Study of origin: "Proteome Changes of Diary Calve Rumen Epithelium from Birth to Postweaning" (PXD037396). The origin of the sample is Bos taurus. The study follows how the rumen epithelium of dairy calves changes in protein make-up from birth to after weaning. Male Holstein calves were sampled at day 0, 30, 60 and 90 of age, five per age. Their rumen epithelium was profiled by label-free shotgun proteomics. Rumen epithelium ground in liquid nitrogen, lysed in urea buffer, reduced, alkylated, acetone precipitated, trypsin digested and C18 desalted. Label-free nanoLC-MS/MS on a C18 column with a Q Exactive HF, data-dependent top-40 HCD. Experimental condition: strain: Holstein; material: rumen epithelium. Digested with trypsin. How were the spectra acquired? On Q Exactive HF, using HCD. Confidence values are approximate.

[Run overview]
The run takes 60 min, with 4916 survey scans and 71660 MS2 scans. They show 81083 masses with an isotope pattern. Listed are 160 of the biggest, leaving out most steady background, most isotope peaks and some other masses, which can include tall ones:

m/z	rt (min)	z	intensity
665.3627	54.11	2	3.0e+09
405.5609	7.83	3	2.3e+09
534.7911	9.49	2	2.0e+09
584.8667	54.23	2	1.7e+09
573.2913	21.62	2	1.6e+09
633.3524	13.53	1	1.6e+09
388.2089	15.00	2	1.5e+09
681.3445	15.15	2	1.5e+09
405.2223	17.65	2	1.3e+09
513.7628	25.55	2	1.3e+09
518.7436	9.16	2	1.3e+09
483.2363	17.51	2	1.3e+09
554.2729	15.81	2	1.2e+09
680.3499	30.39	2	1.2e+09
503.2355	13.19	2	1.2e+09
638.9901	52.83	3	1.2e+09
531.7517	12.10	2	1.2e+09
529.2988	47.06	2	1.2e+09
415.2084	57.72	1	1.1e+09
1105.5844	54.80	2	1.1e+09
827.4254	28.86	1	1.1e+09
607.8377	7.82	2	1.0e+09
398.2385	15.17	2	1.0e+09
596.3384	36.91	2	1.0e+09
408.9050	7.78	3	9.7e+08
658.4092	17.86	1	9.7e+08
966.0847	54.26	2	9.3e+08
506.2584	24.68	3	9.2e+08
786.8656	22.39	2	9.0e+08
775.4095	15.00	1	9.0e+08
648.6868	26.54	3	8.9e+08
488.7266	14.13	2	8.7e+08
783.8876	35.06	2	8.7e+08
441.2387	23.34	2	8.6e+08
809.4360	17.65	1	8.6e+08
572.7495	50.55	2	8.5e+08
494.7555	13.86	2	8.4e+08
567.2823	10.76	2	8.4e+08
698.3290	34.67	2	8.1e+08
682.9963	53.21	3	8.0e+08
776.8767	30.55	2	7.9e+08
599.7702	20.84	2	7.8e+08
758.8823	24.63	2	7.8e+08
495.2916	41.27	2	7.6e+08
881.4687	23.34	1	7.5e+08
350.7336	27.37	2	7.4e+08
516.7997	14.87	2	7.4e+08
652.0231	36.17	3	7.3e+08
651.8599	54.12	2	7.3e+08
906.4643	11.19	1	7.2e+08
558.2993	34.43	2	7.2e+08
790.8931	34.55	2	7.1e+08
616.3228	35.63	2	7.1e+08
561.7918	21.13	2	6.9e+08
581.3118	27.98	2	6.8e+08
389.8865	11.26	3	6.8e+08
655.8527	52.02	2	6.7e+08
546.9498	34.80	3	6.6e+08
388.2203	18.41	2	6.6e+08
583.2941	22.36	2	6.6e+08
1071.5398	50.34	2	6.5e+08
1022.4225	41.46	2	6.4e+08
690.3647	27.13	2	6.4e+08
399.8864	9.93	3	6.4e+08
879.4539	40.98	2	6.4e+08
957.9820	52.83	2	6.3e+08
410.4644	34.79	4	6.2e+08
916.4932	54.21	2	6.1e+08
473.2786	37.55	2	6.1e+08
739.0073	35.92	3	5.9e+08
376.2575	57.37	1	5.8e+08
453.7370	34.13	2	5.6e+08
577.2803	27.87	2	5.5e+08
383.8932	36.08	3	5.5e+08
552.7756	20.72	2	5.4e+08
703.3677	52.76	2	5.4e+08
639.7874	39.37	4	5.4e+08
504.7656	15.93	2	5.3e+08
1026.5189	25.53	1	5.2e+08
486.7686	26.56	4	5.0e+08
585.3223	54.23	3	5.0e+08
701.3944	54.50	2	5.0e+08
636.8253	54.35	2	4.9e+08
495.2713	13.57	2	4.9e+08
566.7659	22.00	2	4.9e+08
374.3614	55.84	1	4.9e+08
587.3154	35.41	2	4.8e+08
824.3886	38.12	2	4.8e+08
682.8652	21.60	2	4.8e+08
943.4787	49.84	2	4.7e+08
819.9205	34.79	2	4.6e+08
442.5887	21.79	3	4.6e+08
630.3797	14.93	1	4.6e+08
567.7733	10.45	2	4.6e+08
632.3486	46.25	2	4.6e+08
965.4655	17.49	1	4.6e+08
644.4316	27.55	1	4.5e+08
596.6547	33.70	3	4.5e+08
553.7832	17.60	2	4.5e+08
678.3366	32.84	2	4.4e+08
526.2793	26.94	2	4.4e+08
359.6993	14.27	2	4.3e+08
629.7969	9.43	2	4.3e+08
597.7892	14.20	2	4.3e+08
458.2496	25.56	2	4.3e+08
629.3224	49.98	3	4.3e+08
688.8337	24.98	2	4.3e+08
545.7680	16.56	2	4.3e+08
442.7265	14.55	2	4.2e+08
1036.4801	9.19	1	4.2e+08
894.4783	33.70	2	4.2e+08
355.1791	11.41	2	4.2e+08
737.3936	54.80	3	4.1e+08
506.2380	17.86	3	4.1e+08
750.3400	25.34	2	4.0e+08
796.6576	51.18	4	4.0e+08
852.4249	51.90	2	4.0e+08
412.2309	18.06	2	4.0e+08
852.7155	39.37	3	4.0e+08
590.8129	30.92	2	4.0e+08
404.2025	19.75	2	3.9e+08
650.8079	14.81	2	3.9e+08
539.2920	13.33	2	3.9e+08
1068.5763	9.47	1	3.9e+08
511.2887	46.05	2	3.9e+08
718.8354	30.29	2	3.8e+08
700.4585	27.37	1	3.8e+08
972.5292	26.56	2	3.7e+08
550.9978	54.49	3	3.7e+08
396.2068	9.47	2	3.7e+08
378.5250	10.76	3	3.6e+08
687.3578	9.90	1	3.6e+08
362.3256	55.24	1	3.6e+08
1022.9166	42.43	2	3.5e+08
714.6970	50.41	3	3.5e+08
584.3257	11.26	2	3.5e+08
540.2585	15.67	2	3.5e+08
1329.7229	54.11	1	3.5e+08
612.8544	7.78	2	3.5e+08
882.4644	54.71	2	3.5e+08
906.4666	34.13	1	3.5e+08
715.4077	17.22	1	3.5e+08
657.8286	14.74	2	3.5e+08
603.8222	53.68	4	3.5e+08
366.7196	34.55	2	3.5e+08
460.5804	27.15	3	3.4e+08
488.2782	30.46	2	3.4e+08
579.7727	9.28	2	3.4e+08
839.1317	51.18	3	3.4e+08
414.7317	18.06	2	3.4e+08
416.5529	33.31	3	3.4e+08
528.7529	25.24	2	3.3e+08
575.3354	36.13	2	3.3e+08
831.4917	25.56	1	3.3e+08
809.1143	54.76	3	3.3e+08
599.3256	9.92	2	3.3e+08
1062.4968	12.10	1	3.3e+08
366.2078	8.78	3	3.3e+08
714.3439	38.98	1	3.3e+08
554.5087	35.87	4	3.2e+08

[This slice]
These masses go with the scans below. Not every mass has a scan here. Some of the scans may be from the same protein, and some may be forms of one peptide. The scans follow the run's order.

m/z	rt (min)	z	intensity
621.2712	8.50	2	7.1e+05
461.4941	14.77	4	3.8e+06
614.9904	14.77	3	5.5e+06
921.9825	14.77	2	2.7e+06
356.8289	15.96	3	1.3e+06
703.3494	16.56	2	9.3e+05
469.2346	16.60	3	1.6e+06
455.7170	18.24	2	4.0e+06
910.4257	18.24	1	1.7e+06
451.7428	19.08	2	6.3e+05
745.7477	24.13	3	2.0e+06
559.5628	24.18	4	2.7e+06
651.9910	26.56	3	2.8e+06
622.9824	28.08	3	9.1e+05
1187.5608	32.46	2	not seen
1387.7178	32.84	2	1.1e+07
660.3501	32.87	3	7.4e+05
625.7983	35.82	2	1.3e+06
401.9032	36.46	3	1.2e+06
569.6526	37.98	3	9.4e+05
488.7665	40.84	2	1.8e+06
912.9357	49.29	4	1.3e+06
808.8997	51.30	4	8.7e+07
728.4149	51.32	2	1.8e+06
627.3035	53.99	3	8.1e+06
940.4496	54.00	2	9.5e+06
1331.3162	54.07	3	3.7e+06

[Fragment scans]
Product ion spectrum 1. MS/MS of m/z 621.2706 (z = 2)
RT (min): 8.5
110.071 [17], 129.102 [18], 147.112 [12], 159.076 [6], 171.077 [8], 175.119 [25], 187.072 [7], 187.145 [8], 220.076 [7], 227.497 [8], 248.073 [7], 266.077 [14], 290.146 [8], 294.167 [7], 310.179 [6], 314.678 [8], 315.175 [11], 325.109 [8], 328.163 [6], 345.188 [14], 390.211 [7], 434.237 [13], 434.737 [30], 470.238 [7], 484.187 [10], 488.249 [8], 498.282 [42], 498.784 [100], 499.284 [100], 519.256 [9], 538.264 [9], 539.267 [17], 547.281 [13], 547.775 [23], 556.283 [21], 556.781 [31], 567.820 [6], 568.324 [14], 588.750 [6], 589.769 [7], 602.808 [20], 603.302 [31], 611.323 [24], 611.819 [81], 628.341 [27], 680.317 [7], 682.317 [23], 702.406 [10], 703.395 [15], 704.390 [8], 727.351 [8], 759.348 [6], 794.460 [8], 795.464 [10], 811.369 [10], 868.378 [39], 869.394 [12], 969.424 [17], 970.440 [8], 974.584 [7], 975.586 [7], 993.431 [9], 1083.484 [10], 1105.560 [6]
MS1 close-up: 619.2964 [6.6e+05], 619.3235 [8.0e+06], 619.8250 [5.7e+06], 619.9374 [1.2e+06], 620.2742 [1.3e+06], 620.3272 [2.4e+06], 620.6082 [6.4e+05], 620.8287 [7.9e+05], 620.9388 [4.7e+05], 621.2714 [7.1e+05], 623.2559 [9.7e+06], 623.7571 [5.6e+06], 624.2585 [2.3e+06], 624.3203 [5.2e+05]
Best hit: ASNTGEYESQR 90%
Ion assignments:
y1: 175.119
y3: 390.211
y4: 519.256
y5: 682.317
y6: 811.369
y7: 868.378
y8: 969.424
y9: 1083.484
b2: 159.076

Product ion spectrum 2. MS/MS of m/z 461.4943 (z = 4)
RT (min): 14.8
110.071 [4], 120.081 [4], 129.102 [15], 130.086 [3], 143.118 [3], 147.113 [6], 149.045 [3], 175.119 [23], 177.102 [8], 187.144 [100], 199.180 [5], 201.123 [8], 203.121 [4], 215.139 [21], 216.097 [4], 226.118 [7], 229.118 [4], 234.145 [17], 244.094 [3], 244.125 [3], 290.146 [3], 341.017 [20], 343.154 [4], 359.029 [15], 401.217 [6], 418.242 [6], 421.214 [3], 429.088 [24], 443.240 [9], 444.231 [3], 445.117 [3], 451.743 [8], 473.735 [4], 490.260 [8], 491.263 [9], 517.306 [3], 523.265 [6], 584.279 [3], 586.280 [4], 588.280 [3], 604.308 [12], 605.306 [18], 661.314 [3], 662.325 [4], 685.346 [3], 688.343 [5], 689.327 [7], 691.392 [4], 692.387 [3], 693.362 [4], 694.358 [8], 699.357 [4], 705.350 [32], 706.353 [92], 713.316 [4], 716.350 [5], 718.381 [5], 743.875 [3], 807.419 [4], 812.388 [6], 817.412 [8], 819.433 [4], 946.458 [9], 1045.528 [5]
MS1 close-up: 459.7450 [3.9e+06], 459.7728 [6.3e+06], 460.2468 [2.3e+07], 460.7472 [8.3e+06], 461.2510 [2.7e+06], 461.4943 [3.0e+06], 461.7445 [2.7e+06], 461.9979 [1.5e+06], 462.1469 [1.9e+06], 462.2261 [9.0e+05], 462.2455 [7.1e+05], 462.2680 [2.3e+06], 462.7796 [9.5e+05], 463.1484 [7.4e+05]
Best hit: IDKVNEVVETNRPDSK 90%
Ion assignments:
y1: 147.113
y2: 234.145
y7: 817.412
y8: 946.458
y8²⁺: 473.735
y9: 1045.528
y9²⁺: 523.265
y12²⁺: 694.358
y13²⁺: 743.875
b2: 229.118
b6: 699.357
y1-H2O: 129.102
y1-NH3: 130.086
y12-H2O²⁺: 685.346
a2: 201.123

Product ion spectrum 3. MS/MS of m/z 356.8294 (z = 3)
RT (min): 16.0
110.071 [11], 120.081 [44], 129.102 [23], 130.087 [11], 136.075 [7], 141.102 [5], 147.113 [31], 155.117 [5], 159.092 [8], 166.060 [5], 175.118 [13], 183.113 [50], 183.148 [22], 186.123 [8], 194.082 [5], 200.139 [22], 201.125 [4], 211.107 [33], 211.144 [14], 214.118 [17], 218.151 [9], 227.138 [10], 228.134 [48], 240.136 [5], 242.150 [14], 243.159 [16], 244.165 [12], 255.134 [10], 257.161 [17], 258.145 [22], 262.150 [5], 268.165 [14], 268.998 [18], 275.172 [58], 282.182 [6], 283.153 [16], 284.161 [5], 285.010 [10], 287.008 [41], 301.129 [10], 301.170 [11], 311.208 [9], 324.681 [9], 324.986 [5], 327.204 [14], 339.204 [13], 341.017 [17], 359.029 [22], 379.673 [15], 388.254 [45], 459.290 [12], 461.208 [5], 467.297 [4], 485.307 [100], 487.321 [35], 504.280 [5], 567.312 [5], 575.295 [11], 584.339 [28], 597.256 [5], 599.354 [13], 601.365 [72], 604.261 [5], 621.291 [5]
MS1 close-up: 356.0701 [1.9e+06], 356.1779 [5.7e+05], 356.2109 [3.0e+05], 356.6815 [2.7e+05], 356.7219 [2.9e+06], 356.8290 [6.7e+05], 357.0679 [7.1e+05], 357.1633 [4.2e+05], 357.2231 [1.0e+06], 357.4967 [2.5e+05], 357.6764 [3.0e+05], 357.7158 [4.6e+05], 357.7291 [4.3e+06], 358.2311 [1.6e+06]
Best hit: FYHQC[Carbamidomethyl]WK 90%
Ion assignments:
y1: 147.113
y4: 621.291
y5²⁺: 379.673
y6²⁺: 461.208
y1-H2O: 129.102
y1-NH3: 130.087
y4-NH3: 604.261
H immonium: 110.071
F immonium: 120.081
Y immonium: 136.075
W immonium: 159.092
Likely co-fragmented peptide: LNPLGAK, 2+, precursor 356.72. Ions: y2 218.151, b2 228.134, y3 275.172, y4 388.254, y5 485.307, y6 599.354

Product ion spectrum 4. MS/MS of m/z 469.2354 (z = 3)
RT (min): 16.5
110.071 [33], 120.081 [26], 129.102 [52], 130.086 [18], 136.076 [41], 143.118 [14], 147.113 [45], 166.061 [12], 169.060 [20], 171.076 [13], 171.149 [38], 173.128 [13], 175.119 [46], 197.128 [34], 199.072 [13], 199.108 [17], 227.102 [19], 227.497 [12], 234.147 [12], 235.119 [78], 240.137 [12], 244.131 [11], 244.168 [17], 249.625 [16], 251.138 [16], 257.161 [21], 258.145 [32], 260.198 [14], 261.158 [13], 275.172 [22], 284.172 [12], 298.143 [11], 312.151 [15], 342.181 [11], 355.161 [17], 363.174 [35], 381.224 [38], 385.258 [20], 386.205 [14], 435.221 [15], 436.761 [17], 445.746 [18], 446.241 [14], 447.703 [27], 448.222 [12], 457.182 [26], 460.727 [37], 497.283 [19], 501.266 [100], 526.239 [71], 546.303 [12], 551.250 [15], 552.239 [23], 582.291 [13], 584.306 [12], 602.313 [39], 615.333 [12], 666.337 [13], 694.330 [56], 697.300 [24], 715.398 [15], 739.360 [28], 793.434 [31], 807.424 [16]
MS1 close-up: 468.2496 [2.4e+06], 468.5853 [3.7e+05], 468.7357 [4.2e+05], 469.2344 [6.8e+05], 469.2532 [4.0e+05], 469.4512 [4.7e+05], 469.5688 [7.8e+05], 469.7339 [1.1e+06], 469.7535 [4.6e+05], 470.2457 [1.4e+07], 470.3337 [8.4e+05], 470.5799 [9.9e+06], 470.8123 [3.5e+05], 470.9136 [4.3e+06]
Best hit: ESGNQPPAMLPHK 90%
Ion assignments:
y1: 147.113
y2: 284.172
y3: 381.224
y7: 793.434
y8²⁺: 445.746
y1-H2O: 129.102
y1-NH3: 130.086
y9-NH3²⁺: 501.266
b2-H2O: 199.072
H immonium: 110.071

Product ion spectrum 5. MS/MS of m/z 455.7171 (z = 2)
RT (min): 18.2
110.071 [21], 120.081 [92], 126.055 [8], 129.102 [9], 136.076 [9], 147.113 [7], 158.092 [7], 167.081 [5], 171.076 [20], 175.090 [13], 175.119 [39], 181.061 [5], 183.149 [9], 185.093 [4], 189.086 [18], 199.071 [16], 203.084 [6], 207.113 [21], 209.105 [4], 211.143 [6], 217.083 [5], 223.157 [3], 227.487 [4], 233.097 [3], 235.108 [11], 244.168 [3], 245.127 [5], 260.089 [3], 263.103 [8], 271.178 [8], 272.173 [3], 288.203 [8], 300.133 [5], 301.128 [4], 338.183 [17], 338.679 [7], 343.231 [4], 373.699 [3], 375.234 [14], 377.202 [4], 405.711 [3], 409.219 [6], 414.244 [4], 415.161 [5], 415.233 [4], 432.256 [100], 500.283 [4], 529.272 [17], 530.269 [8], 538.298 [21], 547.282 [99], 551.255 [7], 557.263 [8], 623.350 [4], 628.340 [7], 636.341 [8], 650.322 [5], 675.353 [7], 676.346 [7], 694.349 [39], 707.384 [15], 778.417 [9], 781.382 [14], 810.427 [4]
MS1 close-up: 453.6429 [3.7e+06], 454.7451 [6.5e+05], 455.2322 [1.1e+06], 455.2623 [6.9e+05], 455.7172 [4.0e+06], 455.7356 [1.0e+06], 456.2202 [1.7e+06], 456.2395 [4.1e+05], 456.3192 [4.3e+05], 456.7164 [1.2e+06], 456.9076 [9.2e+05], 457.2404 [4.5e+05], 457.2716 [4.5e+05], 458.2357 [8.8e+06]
Best hit: ESFDGSIR 99%
Ion assignments:
y1: 175.119
y2: 288.203
y3: 375.234
y4: 432.256
y5: 547.282
y6: 694.349
y7: 781.382
b2: 217.083
y1-NH3: 158.092
y2-NH3: 271.178
y4-H2O: 414.244
y4-NH3: 415.233
y5-H2O: 529.272
y6-H2O: 676.346
b2-H2O: 199.071
a2: 189.086
internal-SF-CO: 207.113
internal-SF: 235.108
internal-DGS: 260.089
internal-FD: 263.103
F immonium: 120.081

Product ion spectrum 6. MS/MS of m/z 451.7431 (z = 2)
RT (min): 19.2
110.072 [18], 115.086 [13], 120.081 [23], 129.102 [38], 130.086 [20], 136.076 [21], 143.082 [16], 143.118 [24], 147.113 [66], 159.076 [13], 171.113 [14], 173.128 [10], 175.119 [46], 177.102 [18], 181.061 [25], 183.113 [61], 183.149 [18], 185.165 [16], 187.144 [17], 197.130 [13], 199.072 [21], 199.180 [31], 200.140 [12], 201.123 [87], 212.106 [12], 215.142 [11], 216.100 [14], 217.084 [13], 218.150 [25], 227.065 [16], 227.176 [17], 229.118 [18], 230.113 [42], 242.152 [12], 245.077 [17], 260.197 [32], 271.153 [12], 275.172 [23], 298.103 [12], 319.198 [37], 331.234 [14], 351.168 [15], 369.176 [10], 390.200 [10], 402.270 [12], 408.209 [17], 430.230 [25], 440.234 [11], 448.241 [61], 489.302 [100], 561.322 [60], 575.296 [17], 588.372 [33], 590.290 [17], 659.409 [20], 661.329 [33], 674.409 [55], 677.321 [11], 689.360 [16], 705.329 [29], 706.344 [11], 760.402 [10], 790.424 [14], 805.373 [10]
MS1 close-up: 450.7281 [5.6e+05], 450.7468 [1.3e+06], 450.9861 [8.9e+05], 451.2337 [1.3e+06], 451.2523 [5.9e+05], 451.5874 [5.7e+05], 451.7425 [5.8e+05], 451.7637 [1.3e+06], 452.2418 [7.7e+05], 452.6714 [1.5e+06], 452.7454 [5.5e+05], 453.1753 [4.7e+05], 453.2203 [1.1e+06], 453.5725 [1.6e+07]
Best hit: AAVAWEAGK 65%
Ion assignments:
y1: 147.113
y3: 275.172
y5: 590.290
y6: 661.329
y7: 760.402
b2: 143.082
b3: 242.152
y1-H2O: 129.102
y1-NH3: 130.086
a2: 115.086

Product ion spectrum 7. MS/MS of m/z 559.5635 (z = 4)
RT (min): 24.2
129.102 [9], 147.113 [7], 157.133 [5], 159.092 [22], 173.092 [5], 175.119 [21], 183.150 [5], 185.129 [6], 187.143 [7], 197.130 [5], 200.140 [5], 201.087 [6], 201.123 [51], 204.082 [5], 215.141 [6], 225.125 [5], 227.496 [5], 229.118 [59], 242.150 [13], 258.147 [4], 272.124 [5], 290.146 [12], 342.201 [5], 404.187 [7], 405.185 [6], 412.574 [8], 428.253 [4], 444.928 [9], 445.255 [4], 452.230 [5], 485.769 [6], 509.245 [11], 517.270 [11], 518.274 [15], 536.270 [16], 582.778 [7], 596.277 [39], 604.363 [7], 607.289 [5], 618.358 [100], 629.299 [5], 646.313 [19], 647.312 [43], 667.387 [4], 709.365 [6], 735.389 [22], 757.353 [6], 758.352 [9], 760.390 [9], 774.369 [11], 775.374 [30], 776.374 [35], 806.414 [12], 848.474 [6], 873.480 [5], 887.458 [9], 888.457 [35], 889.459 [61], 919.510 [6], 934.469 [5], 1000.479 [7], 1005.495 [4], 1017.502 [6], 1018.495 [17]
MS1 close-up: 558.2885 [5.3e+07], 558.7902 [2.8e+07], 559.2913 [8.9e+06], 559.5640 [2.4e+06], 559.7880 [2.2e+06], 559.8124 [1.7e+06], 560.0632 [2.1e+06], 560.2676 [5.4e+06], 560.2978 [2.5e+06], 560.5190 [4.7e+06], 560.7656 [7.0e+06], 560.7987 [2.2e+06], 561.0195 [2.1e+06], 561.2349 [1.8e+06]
Best hit: KKEEAPSLRPVPPPISGGGYR 99%
Ion assignments:
y1: 175.119
y4: 452.230
y5: 509.245
y6: 596.277
y7: 709.365
y8: 806.414
b2²⁺: 129.102
b4²⁺: 258.147
b11²⁺: 618.358
b11³⁺: 412.574
b12³⁺: 444.928

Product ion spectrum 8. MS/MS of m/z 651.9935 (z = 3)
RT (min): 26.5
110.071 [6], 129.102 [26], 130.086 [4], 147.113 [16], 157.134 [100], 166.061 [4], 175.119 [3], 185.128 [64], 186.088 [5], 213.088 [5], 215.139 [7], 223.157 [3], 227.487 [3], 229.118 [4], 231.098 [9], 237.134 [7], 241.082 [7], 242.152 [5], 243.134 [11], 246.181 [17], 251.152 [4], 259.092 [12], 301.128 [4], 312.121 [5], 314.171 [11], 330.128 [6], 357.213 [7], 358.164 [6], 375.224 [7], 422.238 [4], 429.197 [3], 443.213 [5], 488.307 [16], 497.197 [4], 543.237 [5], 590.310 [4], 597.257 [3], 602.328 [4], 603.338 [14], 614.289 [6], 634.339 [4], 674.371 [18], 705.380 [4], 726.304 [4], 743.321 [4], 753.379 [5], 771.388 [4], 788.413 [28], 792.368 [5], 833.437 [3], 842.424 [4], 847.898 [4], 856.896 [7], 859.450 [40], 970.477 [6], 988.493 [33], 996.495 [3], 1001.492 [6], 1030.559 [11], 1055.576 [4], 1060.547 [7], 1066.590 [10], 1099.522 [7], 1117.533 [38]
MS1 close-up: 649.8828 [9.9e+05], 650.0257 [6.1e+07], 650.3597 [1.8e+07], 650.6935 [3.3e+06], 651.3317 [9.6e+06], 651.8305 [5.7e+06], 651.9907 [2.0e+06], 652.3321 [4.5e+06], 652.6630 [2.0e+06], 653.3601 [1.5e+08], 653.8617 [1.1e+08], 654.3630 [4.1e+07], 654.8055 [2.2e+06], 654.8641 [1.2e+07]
Best hit: LKETEDELDKYSENLK 90%
Ion assignments:
y1: 147.113
y5: 590.310
y6: 753.379
y8: 996.495
y13²⁺: 792.368
y14²⁺: 856.896
b14²⁺: 847.898
y1-H2O: 129.102
y1-NH3: 130.086
y3-NH3: 357.213

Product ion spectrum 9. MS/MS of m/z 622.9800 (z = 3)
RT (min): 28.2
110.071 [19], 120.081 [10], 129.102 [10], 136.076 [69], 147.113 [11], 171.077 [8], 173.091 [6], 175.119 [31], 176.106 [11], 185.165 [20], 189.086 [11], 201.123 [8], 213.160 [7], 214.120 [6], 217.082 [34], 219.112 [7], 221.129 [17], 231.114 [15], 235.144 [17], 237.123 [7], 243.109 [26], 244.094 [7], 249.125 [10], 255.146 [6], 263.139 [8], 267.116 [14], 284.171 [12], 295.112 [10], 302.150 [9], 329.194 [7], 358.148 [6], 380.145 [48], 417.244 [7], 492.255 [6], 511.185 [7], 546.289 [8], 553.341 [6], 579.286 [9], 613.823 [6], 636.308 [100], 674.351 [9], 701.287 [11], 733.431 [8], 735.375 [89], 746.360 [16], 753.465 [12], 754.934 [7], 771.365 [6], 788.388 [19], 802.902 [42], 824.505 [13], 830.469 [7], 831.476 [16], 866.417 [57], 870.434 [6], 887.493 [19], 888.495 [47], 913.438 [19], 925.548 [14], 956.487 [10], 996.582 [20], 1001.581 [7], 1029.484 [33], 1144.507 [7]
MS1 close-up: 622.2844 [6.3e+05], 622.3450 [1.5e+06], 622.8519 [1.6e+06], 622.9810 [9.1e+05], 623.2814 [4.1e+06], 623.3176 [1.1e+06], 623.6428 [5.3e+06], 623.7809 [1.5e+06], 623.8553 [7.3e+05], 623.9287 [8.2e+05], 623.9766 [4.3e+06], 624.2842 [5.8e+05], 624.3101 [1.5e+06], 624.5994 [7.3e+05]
Best hit: YVLSSQYRPDVSPAER 90%
Ion assignments:
y1: 175.119
y8: 870.434
y13²⁺: 746.360
y14²⁺: 802.902
b2: 263.139
a2: 235.144
Y immonium: 136.076
Likely co-fragmented peptide: TDYMVGSYGPR, 2+, precursor 623.28. Ions: b2 217.082, y3 329.194, b3 380.145, y4 492.255, b4 511.185, y5 579.286, y6 636.308, y7 735.375, y8 866.417, y9 1029.484, y10 1144.507

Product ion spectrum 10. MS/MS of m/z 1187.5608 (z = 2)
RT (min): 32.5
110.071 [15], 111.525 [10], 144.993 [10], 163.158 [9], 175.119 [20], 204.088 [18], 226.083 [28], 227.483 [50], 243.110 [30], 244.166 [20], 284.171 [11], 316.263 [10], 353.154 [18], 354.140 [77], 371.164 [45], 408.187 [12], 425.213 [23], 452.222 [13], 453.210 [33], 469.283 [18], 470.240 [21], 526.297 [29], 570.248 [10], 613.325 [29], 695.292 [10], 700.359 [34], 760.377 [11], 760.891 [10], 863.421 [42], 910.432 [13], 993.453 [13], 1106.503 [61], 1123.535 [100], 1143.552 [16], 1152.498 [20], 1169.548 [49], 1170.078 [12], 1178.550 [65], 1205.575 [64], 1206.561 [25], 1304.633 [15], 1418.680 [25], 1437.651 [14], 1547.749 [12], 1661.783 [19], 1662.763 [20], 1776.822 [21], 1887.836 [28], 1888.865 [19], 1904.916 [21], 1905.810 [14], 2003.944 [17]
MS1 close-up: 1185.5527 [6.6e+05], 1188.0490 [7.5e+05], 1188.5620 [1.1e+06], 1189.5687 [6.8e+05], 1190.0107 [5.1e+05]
Best hit: QNQVQDNENVVNEYSSHLEK 90%
Ion assignments:
y4: 526.297
y5: 613.325
y6: 700.359
y7: 863.421
y9: 1106.503
y10: 1205.575
y11: 1304.633
y12: 1418.680
y13: 1547.749
y14: 1661.783
y15: 1776.822
y17: 2003.944
y19²⁺: 1123.535
b2: 243.110
b3: 371.164
b4: 470.240
b17²⁺: 993.453
y16-NH3: 1887.836
b2-NH3: 226.083
b3-H2O: 353.154
b3-NH3: 354.140
b4-H2O: 452.222
b4-NH3: 453.210
b10-NH3: 1152.498
precursor-H2O²⁺: 1178.550
internal-SSHL: 425.213
H immonium: 110.071

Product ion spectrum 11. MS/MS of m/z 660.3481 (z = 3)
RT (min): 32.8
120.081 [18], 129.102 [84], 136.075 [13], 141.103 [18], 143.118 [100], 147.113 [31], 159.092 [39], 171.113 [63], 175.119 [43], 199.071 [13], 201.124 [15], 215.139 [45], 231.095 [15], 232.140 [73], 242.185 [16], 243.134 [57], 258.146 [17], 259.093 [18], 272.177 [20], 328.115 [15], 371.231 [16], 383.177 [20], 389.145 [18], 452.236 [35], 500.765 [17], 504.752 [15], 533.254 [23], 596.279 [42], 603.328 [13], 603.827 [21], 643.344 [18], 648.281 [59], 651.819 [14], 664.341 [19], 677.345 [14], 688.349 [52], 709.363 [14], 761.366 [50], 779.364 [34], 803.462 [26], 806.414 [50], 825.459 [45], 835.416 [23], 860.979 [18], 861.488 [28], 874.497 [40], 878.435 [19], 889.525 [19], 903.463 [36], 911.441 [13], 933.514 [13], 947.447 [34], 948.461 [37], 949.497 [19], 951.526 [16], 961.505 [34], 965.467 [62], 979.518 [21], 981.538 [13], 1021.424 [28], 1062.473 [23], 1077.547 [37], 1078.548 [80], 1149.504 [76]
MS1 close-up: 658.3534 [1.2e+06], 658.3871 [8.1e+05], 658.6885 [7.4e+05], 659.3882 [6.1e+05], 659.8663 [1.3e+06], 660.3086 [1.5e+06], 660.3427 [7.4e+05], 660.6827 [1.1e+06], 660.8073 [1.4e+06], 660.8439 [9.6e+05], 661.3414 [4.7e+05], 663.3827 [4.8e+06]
Against scan 7, this peptide measures about 256.20 Da lighter. Shared peaks include scan 7's y1, y6, y7 and y8.
Best hit: EEAPSLRPVPPPISGGGYR 90%
Ion assignments:
y1: 175.119
y6: 596.279
y7: 709.363
y8: 806.414
y9: 903.463
y9²⁺: 452.236
y10²⁺: 500.765
y16²⁺: 825.459
y17²⁺: 860.979
b2: 259.093
b9: 979.518
b9-H2O: 961.505
a2: 231.095
a9: 951.526
Y immonium: 136.075
y17²⁺ isotope: 861.488

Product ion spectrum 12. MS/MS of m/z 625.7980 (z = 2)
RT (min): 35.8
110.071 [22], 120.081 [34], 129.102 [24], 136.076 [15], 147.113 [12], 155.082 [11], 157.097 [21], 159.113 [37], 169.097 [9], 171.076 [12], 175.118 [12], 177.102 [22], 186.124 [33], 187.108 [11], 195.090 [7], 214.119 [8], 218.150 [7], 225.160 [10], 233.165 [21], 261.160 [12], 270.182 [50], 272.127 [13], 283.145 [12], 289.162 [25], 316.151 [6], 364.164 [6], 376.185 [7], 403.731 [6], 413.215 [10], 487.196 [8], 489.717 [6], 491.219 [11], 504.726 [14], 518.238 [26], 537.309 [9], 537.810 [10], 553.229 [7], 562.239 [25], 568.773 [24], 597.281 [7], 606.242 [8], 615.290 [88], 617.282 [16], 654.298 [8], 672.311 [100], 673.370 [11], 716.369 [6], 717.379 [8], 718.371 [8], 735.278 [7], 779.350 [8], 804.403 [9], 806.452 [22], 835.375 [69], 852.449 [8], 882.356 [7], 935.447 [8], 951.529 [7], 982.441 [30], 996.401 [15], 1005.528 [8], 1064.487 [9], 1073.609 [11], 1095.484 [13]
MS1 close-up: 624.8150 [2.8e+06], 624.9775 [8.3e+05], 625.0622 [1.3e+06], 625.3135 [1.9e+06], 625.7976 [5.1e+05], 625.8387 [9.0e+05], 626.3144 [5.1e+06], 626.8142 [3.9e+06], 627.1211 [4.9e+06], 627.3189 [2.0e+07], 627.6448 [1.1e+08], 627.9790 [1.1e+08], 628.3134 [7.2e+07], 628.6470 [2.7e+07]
Best hit: SVEMMFLHEK 99%
Ion assignments:
y1: 147.113
y3: 413.215
y5: 673.370
y6: 804.403
y7: 935.447
y8: 1064.487
b2: 187.108
b3: 316.151
y1-H2O: 129.102
b2-H2O: 169.097
a2: 159.113
precursor-NH3²⁺: 617.282
H immonium: 110.071
F immonium: 120.081

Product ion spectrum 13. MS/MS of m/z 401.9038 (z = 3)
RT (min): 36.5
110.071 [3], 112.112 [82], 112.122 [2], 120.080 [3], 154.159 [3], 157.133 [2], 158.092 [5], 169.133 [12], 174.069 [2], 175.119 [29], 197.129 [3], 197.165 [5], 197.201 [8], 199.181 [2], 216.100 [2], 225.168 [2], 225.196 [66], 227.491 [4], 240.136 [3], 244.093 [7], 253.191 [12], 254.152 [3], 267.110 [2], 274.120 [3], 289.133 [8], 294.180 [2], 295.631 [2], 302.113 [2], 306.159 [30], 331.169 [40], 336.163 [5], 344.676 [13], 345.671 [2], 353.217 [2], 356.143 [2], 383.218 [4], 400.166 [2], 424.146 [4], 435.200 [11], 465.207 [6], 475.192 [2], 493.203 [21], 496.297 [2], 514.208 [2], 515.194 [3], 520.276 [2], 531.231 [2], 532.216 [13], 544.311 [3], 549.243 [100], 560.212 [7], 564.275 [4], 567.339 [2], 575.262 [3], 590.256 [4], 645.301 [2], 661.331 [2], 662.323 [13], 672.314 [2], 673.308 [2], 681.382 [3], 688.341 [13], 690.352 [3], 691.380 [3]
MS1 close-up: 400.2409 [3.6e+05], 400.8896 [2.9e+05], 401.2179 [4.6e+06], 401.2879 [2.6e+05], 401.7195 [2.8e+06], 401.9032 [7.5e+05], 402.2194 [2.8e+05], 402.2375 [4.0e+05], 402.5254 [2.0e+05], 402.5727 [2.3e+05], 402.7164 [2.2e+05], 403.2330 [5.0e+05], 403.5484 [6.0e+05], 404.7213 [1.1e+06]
Best hit: [Delta:H(2)C(2)]-VVAGVANALAHR 35%
Ion assignments:
y1: 175.119
y3: 383.218
y4: 496.297
y5: 567.339
y6: 681.382
b4: 353.217
y1-NH3: 158.092
y4-NH3²⁺: 240.136
b8-NH3: 691.380
a2: 197.165
H immonium: 110.071

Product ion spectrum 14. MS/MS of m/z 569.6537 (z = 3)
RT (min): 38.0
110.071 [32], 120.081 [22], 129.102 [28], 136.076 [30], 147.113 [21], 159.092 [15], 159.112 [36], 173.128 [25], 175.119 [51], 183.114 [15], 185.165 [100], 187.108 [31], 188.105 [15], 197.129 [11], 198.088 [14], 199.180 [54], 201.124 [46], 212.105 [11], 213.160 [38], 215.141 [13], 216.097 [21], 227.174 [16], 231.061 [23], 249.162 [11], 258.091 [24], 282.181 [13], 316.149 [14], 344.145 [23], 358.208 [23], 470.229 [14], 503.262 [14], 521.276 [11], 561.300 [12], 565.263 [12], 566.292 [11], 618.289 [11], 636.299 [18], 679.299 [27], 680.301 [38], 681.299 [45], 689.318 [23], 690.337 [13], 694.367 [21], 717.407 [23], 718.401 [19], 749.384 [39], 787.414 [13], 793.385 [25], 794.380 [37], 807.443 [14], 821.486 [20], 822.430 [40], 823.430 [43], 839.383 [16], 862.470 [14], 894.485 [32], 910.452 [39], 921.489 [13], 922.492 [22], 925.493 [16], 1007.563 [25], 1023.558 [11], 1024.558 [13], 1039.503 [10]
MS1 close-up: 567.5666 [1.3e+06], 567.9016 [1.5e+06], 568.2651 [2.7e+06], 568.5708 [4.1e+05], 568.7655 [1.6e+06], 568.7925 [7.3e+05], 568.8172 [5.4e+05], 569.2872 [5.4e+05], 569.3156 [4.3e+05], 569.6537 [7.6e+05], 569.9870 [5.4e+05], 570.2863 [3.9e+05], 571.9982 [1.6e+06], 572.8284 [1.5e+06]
Best hit: VLSVETALSIQAHPNK 90%
Ion assignments:
y1: 147.113
y3: 358.208
y6: 694.367
y7: 807.443
y8: 894.485
y9: 1007.563
b2: 213.160
y1-H2O: 129.102
b3-H2O: 282.181
a2: 185.165
internal-SVE: 316.149
H immonium: 110.071
Likely co-fragmented peptide: GSMILDIC[Carbamidomethyl]TK, 2+, precursor 569.29. Ions: y4 521.276, y5 636.299, y6 749.384, y7 862.470

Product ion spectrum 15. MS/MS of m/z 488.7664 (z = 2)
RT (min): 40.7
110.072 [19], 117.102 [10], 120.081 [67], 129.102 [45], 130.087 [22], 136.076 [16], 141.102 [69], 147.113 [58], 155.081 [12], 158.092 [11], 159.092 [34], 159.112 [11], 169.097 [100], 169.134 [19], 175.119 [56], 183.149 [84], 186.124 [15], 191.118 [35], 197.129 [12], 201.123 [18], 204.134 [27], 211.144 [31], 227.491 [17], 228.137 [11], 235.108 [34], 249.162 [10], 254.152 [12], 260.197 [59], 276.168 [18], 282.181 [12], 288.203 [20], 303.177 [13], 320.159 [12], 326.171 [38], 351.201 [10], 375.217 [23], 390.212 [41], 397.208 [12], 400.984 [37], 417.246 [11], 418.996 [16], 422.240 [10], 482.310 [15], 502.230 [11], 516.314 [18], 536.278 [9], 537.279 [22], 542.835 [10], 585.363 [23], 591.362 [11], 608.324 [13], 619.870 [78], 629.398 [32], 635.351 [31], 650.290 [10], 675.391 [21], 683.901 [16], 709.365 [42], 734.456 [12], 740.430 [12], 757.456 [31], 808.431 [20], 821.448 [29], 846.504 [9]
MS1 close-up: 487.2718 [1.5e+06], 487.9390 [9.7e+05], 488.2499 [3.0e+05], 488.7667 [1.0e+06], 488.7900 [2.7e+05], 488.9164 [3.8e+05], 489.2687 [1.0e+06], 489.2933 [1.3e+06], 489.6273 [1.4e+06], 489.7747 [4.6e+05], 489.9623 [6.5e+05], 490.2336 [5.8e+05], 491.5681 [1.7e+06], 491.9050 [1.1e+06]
Best hit: [Delta:H(2)C(2)]-AAVTAFWGK 85%
Ion assignments:
y1: 147.113
y2: 204.134
y3: 390.212
y4: 537.279
y5: 608.324
y6: 709.365
y7: 808.431
b2: 169.097
y1-H2O: 129.102
y1-NH3: 130.087
y2-H2O: 186.124
b4-H2O: 351.201
b5-H2O: 422.240
a2: 141.102
internal-TAF: 320.159
F immonium: 120.081
W immonium: 159.092

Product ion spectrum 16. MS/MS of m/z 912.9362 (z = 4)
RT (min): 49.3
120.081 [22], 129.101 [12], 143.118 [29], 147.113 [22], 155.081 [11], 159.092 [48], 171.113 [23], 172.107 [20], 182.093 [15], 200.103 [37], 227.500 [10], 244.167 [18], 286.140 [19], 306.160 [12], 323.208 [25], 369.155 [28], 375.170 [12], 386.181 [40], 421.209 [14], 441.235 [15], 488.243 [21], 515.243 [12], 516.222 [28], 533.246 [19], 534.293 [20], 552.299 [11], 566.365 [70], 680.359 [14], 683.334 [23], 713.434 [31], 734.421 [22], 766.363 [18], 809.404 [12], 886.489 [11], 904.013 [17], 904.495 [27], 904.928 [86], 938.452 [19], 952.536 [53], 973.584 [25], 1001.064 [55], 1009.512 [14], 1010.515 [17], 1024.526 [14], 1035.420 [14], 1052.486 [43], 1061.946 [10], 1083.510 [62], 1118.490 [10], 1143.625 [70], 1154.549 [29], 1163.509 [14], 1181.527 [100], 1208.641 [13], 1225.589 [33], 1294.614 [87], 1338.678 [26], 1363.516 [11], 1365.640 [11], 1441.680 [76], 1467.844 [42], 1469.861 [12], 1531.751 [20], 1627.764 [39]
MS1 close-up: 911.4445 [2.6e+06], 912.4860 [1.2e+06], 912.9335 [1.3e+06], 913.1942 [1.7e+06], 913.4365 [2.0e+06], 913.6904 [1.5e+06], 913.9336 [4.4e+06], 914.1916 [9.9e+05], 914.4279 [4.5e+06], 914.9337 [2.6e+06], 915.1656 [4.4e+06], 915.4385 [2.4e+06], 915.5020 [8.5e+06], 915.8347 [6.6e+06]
Best hit: AVDPTC[Carbamidomethyl]KPSPC[Carbamidomethyl]DC[Carbamidomethyl]C[Carbamidomethyl]PPPELPGGPSVFIFPPKPK 90%
Ion assignments:
y1: 147.113
y2: 244.167
y5: 566.365
y6: 713.434
y8: 973.584
y14: 1467.844
y14²⁺: 734.421
y17²⁺: 904.013
y18²⁺: 952.536
y19²⁺: 1001.064
b2: 171.113
b3: 286.140
y1-H2O: 129.101
a2: 143.118
internal-PPK: 323.208
internal-PPPE: 421.209
internal-PPPEL: 534.293
F immonium: 120.081

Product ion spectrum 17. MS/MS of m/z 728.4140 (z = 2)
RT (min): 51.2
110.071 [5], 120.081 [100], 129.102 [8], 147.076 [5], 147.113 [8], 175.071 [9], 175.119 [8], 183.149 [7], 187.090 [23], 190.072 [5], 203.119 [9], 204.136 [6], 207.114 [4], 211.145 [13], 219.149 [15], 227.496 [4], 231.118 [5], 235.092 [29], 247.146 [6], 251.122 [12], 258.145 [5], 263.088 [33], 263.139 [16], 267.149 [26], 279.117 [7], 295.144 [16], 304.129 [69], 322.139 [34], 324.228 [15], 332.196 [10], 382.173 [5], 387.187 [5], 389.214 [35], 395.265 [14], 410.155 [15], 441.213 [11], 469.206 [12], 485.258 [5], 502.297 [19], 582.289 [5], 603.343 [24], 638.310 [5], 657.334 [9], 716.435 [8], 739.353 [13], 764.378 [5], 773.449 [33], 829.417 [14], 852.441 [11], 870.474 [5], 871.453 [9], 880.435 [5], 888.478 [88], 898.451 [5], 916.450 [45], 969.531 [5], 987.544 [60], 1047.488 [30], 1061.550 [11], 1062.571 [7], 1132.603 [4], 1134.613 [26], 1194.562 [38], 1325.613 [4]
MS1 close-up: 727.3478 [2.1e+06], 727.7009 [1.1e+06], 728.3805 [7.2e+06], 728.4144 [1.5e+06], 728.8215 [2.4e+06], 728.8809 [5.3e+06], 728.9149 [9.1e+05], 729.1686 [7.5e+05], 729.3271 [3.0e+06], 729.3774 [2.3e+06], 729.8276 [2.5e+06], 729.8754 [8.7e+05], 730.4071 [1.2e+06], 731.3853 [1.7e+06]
Best hit: QQILAAISELNAGK 55%
Ion assignments:
y1: 147.113
y2: 204.136
y4: 389.214
y5: 502.297
y1-H2O: 129.102
y3-NH3: 258.145
Likely co-fragmented peptide: MMFMSTATAFYR, 2+, precursor 728.82. Ions: y1 175.119, b2 263.088, b3 410.155, y5 657.334, y7 829.417, y8 916.450, y9 1047.488, y10 1194.562

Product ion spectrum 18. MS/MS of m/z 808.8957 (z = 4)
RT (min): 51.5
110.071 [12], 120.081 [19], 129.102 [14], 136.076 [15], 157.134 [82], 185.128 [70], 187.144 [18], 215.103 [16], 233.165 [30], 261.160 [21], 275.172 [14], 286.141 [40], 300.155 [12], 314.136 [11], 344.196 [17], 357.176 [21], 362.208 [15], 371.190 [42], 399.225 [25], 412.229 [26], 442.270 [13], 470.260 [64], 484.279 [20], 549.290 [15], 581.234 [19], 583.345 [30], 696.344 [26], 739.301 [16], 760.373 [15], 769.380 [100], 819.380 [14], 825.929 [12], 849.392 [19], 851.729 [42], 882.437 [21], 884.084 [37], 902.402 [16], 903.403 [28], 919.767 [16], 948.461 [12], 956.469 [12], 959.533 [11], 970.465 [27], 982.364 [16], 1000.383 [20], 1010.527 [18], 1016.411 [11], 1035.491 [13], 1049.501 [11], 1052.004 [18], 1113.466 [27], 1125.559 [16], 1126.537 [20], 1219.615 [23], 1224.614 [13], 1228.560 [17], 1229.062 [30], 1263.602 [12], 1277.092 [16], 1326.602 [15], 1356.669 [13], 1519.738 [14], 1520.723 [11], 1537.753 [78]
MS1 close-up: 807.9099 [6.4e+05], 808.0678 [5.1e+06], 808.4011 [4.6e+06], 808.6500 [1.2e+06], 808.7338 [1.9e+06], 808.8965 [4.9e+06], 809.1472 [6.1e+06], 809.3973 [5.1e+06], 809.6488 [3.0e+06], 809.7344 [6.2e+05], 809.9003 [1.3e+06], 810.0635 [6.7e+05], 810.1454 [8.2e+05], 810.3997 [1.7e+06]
Best hit: AIVDALPPPC[Carbamidomethyl]ESAC[Carbamidomethyl]TIPTDVDKWFHHQK 99%
Ion assignments:
y2: 275.172
y3: 412.229
y4: 549.290
y6: 882.437
y7: 1010.527
y8: 1125.559
y9: 1224.614
y12: 1537.753
y12²⁺: 769.380
y13²⁺: 825.929
y15²⁺: 956.469
y17²⁺: 1035.491
y20²⁺: 1228.560
y20³⁺: 819.380
y21²⁺: 1277.092
y21³⁺: 851.729
y22³⁺: 884.084
b2: 185.128
b4: 399.225
b5: 470.260
b6: 583.345
y1-H2O: 129.102
y12-H2O: 1519.738
y12-NH3: 1520.723
y12-H2O²⁺: 760.373
a2: 157.134
internal-VD: 215.103
internal-VDA: 286.141
internal-DAL: 300.155
internal-PTD: 314.136
H immonium: 110.071
F immonium: 120.081
y20²⁺ isotope: 1229.062
Likely co-fragmented peptide: IFTLPGNC[Carbamidomethyl]LIYPAHDYHGLTVSTVEEER, 4+, precursor 808.65. Ions: b2 261.160, b3 362.208, y7 849.392, y8 948.461, y11 1219.615, y12 1356.669

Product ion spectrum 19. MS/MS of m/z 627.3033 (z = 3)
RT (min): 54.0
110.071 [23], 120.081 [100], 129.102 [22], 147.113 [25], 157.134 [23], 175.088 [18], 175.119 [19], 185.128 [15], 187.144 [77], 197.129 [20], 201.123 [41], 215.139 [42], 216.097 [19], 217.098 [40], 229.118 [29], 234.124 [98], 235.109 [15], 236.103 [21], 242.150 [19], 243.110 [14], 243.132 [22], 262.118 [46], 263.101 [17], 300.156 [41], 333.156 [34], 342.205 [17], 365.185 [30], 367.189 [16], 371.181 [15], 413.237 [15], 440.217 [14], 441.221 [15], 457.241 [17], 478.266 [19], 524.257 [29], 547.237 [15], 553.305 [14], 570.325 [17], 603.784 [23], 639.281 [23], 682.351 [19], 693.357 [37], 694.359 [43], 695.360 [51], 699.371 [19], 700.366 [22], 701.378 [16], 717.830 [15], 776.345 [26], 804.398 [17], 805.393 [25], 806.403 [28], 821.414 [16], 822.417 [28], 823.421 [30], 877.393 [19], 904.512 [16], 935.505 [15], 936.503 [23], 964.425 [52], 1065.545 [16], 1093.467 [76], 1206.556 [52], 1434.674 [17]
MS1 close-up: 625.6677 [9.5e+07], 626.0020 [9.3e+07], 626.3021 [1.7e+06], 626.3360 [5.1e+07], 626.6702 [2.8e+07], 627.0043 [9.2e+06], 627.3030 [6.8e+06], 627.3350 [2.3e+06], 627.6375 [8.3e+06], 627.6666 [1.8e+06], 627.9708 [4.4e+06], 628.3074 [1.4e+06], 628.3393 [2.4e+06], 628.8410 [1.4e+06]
Best hit: NFAIDIIESTHDYWR 99%
Ion assignments:
y1: 175.119
y3: 524.257
y4: 639.281
y5: 776.345
y6: 877.393
y7: 964.425
y8: 1093.467
y8²⁺: 547.237
y9: 1206.556
y9²⁺: 603.784
y11: 1434.674
y11²⁺: 717.830
b2: 262.118
b3: 333.156
a2: 234.124
internal-AID: 300.156
internal-AIDI: 413.237
H immonium: 110.071
F immonium: 120.081

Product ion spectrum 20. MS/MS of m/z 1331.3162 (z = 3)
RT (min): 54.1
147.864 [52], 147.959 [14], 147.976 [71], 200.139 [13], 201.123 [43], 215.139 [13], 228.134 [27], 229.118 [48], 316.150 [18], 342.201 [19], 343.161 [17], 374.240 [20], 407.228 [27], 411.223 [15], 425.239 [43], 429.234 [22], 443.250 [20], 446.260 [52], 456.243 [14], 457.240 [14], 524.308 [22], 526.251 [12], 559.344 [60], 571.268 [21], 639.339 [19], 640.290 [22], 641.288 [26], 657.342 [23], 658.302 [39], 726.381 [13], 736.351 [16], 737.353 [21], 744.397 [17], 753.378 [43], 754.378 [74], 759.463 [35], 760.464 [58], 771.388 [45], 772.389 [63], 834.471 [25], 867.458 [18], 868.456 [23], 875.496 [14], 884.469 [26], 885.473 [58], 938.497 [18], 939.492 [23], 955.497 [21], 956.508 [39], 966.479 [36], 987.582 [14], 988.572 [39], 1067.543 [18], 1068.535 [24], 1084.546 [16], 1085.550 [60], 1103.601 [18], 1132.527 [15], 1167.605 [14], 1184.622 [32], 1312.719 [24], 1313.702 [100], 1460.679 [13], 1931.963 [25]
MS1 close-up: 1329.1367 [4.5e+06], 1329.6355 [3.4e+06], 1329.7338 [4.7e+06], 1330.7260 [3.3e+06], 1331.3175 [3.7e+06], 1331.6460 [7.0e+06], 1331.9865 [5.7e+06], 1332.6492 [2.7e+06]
Best hit: EVLTVDLTTTNLEWLN[Deamidated]GC[Carbamidomethyl]PPPYHTFEEPTYVNLK 50%
Ion assignments:
y3: 374.240
y7: 834.471
y16: 1931.963
y16²⁺: 966.479
y19²⁺: 1132.527
b2: 229.118
b3: 342.201
b4: 443.250
b6: 657.342
b4-H2O: 425.239
b5-H2O: 524.308
b6-H2O: 639.339
a2: 201.123

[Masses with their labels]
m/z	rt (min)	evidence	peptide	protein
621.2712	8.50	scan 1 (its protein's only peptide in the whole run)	ASNTGEYESQR	PNKD (rests on one peptide)
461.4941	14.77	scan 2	IDKVNEVVETNRPDSK	PSMD6
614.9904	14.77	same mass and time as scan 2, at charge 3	IDKVNEVVETNRPDSK	PSMD6
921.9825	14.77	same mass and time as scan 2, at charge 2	IDKVNEVVETNRPDSK	PSMD6
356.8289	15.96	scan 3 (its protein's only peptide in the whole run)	FYHQC[Carbamidomethyl]WK	CD59 (rests on one peptide)
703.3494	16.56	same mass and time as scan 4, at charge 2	ESGNQPPAMLPHK	GSTK1
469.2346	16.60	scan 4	ESGNQPPAMLPHK	GSTK1
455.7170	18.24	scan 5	ESFDGSIR	NCL
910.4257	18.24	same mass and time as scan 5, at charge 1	ESFDGSIR	NCL
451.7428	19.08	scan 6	AAVAWEAGK (uncertain)	-
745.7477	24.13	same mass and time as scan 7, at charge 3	KKEEAPSLRPVPPPISGGGYR	FGB
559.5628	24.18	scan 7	KKEEAPSLRPVPPPISGGGYR	FGB
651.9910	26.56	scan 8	LKETEDELDKYSENLK	TPM4
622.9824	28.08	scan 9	YVLSSQYRPDVSPAER	AFDN
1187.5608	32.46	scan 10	QNQVQDNENVVNEYSSHLEK	FGB
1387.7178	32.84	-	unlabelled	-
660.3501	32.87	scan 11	EEAPSLRPVPPPISGGGYR	FGB
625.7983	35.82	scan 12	SVEMMFLHEK	SERPINB2
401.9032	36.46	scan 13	[Delta:H(2)C(2)]-VVAGVANALAHR (only a guess)	HBB (or a close relative), if the peptide is right
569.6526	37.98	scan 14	VLSVETALSIQAHPNK	MPI
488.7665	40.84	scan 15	[Delta:H(2)C(2)]-AAVTAFWGK	HBB (or a close relative)
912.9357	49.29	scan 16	AVDPTC[Carbamidomethyl]KPSPC[Carbamidomethyl]DC[Carbamidomethyl]C[Carbamidomethyl]PPPELPGGPSVFIFPPKPK	Ig-like domain-containing protein (A0A3Q1M3L6)
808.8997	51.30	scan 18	AIVDALPPPC[Carbamidomethyl]ESAC[Carbamidomethyl]TIPTDVDKWFHHQK	PPA1
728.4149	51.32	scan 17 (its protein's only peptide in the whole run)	QQILAAISELNAGK (uncertain)	ANKS6, if the peptide is right (rests on one peptide)
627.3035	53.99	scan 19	NFAIDIIESTHDYWR	PPA1
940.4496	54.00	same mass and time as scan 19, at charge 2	NFAIDIIESTHDYWR	PPA1
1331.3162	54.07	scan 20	EVLTVDLTTTNLEWLN[Deamidated]GC[Carbamidomethyl]PPPYHTFEEPTYVNLK (only a guess)	MT-CO1, if the peptide is right

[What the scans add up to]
- Scans 7, 10 and 11: 3 peptides of Fibrinogen beta chain (FGB, P02676). These scans cover residues 29-49 and 136-155 of its 468 residues.
- Scans 18 and 19: 2 peptides of Inorganic pyrophosphatase (PPA1, P37980). These scans cover residues 214-228 and 261-288 of its 289 residues.